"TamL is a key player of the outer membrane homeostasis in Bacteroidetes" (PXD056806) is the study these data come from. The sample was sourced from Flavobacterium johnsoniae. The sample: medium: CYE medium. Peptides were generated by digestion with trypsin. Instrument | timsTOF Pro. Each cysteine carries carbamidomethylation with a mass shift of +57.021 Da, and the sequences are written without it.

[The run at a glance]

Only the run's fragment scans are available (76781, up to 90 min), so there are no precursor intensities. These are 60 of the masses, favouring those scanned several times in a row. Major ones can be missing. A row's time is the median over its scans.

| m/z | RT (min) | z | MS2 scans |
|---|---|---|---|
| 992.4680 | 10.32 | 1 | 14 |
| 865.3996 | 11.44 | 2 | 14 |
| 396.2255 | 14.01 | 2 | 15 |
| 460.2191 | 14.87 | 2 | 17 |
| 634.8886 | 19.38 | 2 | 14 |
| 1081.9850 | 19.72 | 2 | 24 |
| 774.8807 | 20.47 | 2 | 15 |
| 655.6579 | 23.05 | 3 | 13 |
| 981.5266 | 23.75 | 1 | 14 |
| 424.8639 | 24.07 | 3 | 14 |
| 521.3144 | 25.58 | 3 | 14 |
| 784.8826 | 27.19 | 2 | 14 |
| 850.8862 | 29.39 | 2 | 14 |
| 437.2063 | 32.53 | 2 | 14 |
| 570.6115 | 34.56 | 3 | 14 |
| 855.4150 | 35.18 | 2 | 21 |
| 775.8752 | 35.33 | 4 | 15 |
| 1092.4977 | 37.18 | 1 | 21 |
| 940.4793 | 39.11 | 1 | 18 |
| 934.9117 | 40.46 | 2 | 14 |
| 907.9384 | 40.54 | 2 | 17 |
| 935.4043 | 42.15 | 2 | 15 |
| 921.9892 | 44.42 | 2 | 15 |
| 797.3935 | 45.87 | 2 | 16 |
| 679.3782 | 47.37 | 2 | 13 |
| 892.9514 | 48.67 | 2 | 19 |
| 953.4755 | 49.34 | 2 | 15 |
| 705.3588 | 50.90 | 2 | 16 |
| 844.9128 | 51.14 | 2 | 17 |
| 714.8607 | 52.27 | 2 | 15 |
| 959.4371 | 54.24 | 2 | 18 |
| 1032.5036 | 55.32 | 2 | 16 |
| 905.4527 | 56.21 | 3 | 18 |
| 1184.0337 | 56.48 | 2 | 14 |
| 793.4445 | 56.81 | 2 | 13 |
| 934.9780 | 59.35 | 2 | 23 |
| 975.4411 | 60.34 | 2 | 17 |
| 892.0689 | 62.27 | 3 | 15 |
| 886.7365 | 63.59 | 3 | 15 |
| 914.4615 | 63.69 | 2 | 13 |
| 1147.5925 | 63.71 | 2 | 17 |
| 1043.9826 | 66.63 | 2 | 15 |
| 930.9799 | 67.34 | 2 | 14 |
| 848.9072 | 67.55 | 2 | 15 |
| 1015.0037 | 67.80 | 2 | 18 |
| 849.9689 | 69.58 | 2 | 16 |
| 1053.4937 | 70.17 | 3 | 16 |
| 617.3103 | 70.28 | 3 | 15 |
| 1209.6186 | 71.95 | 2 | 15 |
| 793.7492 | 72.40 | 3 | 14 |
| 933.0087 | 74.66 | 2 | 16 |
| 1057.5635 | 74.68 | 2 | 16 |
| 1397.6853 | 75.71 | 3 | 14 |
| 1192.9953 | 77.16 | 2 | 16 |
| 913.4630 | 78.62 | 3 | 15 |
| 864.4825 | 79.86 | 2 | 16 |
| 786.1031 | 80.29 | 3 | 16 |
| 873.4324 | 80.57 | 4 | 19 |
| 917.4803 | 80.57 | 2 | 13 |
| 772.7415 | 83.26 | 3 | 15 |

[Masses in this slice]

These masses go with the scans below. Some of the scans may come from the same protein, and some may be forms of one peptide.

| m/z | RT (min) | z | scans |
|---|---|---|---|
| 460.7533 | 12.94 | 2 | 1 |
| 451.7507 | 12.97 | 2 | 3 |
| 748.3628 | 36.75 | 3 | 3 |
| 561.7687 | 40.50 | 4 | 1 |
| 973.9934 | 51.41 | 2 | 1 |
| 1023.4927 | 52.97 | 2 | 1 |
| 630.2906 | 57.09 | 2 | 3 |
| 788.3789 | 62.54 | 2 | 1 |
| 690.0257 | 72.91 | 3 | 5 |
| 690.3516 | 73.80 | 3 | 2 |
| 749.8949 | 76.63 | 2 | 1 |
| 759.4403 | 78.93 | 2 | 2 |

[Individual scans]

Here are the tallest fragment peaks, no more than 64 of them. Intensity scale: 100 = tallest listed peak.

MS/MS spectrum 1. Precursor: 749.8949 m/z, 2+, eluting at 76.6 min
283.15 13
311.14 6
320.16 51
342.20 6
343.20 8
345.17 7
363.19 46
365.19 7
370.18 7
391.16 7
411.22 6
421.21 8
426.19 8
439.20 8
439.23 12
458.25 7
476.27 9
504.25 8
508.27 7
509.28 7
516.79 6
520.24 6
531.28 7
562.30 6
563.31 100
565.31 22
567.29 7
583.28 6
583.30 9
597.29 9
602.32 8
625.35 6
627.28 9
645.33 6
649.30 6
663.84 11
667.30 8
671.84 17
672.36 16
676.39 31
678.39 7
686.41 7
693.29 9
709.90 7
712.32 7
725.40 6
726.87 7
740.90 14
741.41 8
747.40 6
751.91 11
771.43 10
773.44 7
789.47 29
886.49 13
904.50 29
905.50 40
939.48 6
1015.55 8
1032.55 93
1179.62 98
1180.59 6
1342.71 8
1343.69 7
Explained peaks: y3 (363.19), y4 (476.27), y5 (563.31), y6 (676.39), y7 (789.47), y8 (904.50), y9 (1032.55), y9²⁺ (516.79), y10 (1179.62), y11 (1342.71), y11²⁺ (671.84), b3 (320.16), y3-H2O (345.17), y8-H2O (886.49), y9-NH3 (1015.55), y9-NH3²⁺ (508.27), b6-NH3 (693.29), prec-H2O²⁺ (740.90), internal-YF-CO (283.15), internal-YF (311.14), internal-FQD (391.16), internal-FQDL (504.25)
Top hit: GVYFQDLISITDK, 0.99
From: TonB-dependent siderophore receptor (Fjoh_2280, A5FHK7)

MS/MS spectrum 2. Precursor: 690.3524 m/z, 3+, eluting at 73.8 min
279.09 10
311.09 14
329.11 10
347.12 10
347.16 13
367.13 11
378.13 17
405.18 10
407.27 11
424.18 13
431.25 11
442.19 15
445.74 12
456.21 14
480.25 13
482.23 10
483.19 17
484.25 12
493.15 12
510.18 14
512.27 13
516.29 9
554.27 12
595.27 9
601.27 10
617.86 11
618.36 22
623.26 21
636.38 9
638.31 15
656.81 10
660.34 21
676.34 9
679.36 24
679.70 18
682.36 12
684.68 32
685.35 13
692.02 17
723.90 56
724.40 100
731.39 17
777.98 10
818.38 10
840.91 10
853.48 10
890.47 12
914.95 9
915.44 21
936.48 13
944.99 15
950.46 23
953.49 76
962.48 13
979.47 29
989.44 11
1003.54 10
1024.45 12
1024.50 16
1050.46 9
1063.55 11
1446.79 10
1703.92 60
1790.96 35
Explained peaks: y3 (407.27), y11²⁺ (617.86), y13 (1446.79), y13²⁺ (723.90), y16 (1703.92), y17 (1790.96), y18²⁺ (953.49), b5 (510.18), b6 (623.26), y18-NH3²⁺ (944.99), b5-NH3 (493.15), a6 (595.27), prec-NH3³⁺ (684.68), internal-N[Deamidated]SGS (347.12), internal-PDVSG (456.21)
Top hit: YN[Deamidated]SGSIPDVSGLDKVEFLK, 0.80
From: TonB-dependent siderophore receptor (Fjoh_2280, A5FHK7), if the peptide is right

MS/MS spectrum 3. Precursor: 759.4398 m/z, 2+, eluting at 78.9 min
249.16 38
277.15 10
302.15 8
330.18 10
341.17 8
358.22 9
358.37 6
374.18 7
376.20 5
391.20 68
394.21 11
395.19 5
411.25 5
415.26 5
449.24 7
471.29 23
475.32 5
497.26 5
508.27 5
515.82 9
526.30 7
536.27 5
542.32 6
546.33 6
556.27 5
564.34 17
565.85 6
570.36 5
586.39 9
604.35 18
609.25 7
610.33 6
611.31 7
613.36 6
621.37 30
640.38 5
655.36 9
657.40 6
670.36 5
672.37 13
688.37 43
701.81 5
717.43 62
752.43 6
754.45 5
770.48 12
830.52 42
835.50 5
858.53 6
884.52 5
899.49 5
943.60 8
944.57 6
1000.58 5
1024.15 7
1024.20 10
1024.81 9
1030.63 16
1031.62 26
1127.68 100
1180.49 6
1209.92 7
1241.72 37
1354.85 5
Explained peaks: y4 (471.29), y5 (570.36), y6 (717.43), y7 (830.52), y8 (943.60), y9 (1030.63), y9²⁺ (515.82), y10 (1127.68), y10²⁺ (564.34), y11 (1241.72), y11²⁺ (621.37), b2 (277.15), b3 (391.20), b6 (688.37), b3-NH3 (374.18), b6-H2O (670.36), a2 (249.16)
Top hit: YINPSLLFVINPK, 0.99
From: TonB-dependent siderophore receptor (Fjoh_2280, A5FHK7)

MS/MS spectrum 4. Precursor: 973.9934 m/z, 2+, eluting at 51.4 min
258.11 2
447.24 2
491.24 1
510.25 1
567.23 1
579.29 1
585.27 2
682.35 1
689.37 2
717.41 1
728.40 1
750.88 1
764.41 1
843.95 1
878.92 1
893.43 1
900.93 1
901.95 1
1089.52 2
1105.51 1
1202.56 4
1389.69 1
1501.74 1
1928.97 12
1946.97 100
Explained peaks: y3 (447.24), y5 (689.37), y9 (1202.56), y12²⁺ (764.41), b14²⁺ (750.88), b16²⁺ (900.93), prec (1946.97)
Top hit: SSSASVLLNHDFNKNWK, 0.90
From: TonB-dependent siderophore receptor (Fjoh_2280, A5FHK7)

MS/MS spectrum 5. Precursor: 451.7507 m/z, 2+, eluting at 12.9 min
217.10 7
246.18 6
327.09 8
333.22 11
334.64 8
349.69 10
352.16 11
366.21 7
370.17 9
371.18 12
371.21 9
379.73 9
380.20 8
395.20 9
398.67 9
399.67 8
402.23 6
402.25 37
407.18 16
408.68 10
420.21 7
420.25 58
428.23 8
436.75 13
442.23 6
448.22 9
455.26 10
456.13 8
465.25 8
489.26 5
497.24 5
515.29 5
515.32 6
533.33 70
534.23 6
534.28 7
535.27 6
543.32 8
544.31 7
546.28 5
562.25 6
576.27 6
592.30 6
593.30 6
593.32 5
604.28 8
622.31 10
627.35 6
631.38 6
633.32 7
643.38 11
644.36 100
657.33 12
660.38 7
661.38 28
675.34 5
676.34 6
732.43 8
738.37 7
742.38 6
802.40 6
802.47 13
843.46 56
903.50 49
Explained peaks: y2 (246.18), y3 (333.22), y4 (420.25), y5 (533.33), y6 (661.38), y7 (732.43), b4 (370.17), b7 (657.33), y4-H2O (402.23), y5-H2O (515.32), y6-H2O (643.38), y6-NH3 (644.36), b4-H2O (352.16), b5-H2O (465.25), b8-H2O (738.37)
Top hit: ST[Dehydrated]AQLSSVK, 0.50; alternatively S[Dehydrated]TAQLSSVK, 0.35
The site of the modification is ambiguous.
From: TonB-dependent siderophore receptor (Fjoh_2280, A5FHK7)

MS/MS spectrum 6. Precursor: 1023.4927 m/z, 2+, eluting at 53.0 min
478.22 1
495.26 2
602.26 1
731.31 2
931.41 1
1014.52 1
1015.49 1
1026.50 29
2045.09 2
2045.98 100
Explained peaks: y4 (495.26), y8 (1014.52), b5 (602.26), b6 (731.31), b8 (931.41), y4-NH3 (478.22), prec (2045.98)
Top hit: SWQEAEVTTYKEVYANK, 0.90
From: TonB-dependent siderophore receptor (Fjoh_2280, A5FHK7)

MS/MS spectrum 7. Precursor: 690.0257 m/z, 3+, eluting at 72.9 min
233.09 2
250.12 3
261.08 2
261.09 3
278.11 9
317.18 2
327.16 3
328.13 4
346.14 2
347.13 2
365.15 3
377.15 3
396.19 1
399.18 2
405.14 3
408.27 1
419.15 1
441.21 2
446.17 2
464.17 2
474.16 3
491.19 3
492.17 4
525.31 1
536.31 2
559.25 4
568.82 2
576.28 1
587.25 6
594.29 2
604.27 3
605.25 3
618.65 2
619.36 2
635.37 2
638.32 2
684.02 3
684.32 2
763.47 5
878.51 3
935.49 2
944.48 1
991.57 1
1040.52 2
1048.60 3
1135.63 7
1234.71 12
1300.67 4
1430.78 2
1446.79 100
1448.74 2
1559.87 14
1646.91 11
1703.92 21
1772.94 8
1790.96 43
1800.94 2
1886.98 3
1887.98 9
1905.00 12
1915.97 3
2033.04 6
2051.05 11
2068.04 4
Explained peaks: y4 (536.31), y5 (635.37), y6 (763.47), y7 (878.51), y8 (991.57), y9 (1048.60), y10 (1135.63), y11 (1234.71), y13 (1446.79), y14 (1559.87), y15 (1646.91), y16 (1703.92), y17 (1790.96), y18 (1905.00), b2 (278.11), b3 (365.15), y17-H2O (1772.94), y18-H2O (1886.98), y18-NH3 (1887.98), y18-NH3²⁺ (944.48), b2-NH3 (261.09), b3-H2O (347.13), b4-NH3 (405.14), b5-H2O (491.19), b5-NH3 (492.17), b6-H2O (604.27), b6-NH3 (605.25), a2 (250.12), prec-H2O³⁺ (684.02), internal-NSGS (346.14), internal-PDVS (399.18)
Top hit: YNSGSIPDVSGLDKVEFLK, 0.99
From: TonB-dependent siderophore receptor (Fjoh_2280, A5FHK7)

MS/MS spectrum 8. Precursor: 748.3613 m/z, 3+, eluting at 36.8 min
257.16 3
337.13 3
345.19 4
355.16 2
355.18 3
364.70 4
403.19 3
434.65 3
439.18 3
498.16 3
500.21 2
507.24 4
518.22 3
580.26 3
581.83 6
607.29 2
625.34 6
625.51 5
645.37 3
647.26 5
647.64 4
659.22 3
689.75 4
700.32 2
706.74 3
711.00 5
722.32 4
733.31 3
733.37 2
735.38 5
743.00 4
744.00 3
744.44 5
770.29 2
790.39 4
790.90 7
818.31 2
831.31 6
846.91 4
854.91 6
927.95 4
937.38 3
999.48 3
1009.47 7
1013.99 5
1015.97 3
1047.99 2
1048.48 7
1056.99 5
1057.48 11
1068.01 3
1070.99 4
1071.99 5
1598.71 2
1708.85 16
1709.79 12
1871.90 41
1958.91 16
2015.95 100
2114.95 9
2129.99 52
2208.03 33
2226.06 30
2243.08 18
Explained peaks: y5 (645.37), y6 (744.44), y9²⁺ (581.83), y10²⁺ (625.34), y12²⁺ (733.37), y13²⁺ (790.39), y14 (1708.85), y14²⁺ (854.91), y15 (1871.90), y16 (1958.91), y17 (2015.95), y18 (2129.99), b14 (1598.71), y15-NH3²⁺ (927.95), y17-H2O²⁺ (999.48), y18-NH3²⁺ (1056.99), b4-NH3 (355.16), b5-NH3 (518.22), b6-NH3 (647.26), a3 (257.16), prec (2243.08), y18-NH3²⁺ isotope (1057.48)
Top hit: INGSYENSESFRDVVKNER, 0.99
From: TonB-dependent siderophore receptor (Fjoh_2280, A5FHK7)

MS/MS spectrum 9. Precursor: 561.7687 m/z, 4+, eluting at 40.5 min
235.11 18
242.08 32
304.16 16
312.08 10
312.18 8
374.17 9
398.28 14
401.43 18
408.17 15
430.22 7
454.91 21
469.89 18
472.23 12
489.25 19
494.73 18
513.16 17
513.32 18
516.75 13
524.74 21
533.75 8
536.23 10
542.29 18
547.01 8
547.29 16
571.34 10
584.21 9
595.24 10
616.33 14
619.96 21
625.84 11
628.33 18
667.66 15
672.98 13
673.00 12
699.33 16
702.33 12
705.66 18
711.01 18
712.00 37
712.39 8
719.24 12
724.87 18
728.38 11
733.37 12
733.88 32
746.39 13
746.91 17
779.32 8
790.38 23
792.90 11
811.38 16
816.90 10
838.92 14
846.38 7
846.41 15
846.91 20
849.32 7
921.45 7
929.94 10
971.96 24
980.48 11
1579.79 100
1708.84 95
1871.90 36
Explained peaks: y2 (304.16), y12²⁺ (733.37), y12³⁺ (489.25), y13 (1579.79), y14 (1708.84), y15 (1871.90), y18³⁺ (711.01), b5 (536.23), b7 (779.32), y5-NH3 (628.33), y10-H2O²⁺ (616.33), y12-NH3²⁺ (724.87), y14-NH3²⁺ (846.41), b8-NH3 (849.32), y14-NH3²⁺ isotope (846.91)
Top hit: IN[Deamidated]GSYENSESFRDVVKNER, 0.30
From: TonB-dependent siderophore receptor (Fjoh_2280, A5FHK7), if the peptide is right

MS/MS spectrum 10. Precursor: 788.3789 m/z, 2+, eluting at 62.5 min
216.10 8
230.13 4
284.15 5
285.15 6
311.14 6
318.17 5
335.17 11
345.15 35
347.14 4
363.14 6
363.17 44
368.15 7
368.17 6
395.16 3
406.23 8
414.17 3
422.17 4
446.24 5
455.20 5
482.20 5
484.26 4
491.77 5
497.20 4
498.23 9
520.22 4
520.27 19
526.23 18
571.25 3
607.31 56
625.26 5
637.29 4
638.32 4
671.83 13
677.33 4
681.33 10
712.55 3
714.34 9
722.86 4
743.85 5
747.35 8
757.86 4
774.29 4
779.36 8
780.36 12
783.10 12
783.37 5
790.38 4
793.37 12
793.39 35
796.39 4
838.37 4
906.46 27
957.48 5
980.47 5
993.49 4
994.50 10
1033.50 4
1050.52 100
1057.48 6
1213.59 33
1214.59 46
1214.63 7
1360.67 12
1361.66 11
Explained peaks: y4 (406.23), y5 (520.27), y6 (607.31), y7 (793.39), y8 (906.46), y9 (993.49), y10 (1050.52), y11 (1213.59), y12 (1360.67), b2 (216.10), b3 (363.17), b4 (526.23), b7 (783.37), y10-NH3 (1033.50), y12-H2O²⁺ (671.83), b3-H2O (345.15), a3 (335.17), prec-H2O²⁺ (779.36), y11 isotope (1214.59)
Top hit: NTFYGSLWSNGTTK, 0.99
From: TonB-dependent siderophore receptor (Fjoh_2280, A5FHK7)

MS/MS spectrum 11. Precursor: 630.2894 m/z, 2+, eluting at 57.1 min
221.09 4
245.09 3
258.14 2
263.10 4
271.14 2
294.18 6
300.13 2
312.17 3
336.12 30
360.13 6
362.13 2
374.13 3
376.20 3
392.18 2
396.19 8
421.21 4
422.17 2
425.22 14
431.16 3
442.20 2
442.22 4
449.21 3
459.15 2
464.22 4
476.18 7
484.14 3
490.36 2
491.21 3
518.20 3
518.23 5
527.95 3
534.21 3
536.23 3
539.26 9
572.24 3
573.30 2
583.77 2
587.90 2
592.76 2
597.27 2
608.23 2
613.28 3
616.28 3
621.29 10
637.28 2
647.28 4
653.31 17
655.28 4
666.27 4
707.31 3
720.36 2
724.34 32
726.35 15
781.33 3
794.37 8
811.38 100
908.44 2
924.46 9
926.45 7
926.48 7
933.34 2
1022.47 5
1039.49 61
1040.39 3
Explained peaks: y2 (294.18), y3 (425.22), y4 (539.26), y5 (653.31), y6 (724.34), y7 (811.38), y8 (924.46), y9 (1039.49), b2 (221.09), b3 (336.12), b4 (449.21), b5 (536.23), y6-NH3 (707.31), y9-NH3 (1022.47), y10-H2O²⁺ (592.76), b5-H2O (518.23), a4 (421.21), prec-H2O²⁺ (621.29), internal-ANN (300.13), internal-NNM (360.13), internal-YDL (392.18)
Top hit: GYDLSANNMFK, 0.99
From: TonB-dependent siderophore receptor (Fjoh_2280, A5FHK7)

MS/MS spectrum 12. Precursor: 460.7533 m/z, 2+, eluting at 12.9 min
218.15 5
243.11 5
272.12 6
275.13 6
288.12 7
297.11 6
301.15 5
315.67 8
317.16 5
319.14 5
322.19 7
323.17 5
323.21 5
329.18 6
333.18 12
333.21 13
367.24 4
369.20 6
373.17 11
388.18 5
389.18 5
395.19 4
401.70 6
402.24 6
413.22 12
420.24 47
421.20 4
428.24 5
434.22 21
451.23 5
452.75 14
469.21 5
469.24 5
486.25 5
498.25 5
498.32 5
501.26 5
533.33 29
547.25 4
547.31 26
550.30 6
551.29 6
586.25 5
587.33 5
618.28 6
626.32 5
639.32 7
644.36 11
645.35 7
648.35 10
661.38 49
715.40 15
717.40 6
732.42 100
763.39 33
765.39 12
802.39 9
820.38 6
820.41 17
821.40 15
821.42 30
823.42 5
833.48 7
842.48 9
Explained peaks: y3 (333.21), y4 (420.24), y5 (533.33), y6 (661.38), y7 (732.42), y8 (833.48), b4 (388.18), b5 (501.26), y4-H2O (402.24), y6-NH3 (644.36), y6-H2O²⁺ (322.19), y7-NH3 (715.40), internal-TAQ (301.15), internal-QLS (329.18)
Top hit: STAQLSSVK, 0.90
From: TonB-dependent siderophore receptor (Fjoh_2280, A5FHK7)

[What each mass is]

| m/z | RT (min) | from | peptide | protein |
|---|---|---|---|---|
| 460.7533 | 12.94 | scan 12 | STAQLSSVK | TonB-dependent siderophore receptor (A5FHK7) |
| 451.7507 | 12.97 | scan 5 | ST[Dehydrated]AQLSSVK (site uncertain) | TonB-dependent siderophore receptor (A5FHK7) |
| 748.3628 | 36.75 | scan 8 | INGSYENSESFRDVVKNER | TonB-dependent siderophore receptor (A5FHK7) |
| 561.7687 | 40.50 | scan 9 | IN[Deamidated]GSYENSESFRDVVKNER (only a guess) | TonB-dependent siderophore receptor (A5FHK7), if the peptide is right |
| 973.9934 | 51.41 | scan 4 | SSSASVLLNHDFNKNWK | TonB-dependent siderophore receptor (A5FHK7) |
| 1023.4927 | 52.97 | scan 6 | SWQEAEVTTYKEVYANK | TonB-dependent siderophore receptor (A5FHK7) |
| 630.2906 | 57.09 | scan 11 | GYDLSANNMFK | TonB-dependent siderophore receptor (A5FHK7) |
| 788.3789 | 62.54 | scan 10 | NTFYGSLWSNGTTK | TonB-dependent siderophore receptor (A5FHK7) |
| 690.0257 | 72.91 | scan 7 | YNSGSIPDVSGLDKVEFLK | TonB-dependent siderophore receptor (A5FHK7) |
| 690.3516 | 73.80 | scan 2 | YN[Deamidated]SGSIPDVSGLDKVEFLK (uncertain) | TonB-dependent siderophore receptor (A5FHK7), if the peptide is right |
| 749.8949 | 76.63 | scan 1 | GVYFQDLISITDK | TonB-dependent siderophore receptor (A5FHK7) |
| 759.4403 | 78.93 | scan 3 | YINPSLLFVINPK | TonB-dependent siderophore receptor (A5FHK7) |

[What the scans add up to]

- Scans 1, 3, 4, 5, 6, 7, 8, 10, 11 and 12: 9 peptides of TonB-dependent siderophore receptor (Fjoh_2280, A5FHK7). These scans cover residues 115-125, 130-148, 207-225, 227-239, 272-302, 318-326, 421-433 and 443-459 of its 742 residues. Scans 2 and 9 may belong here too.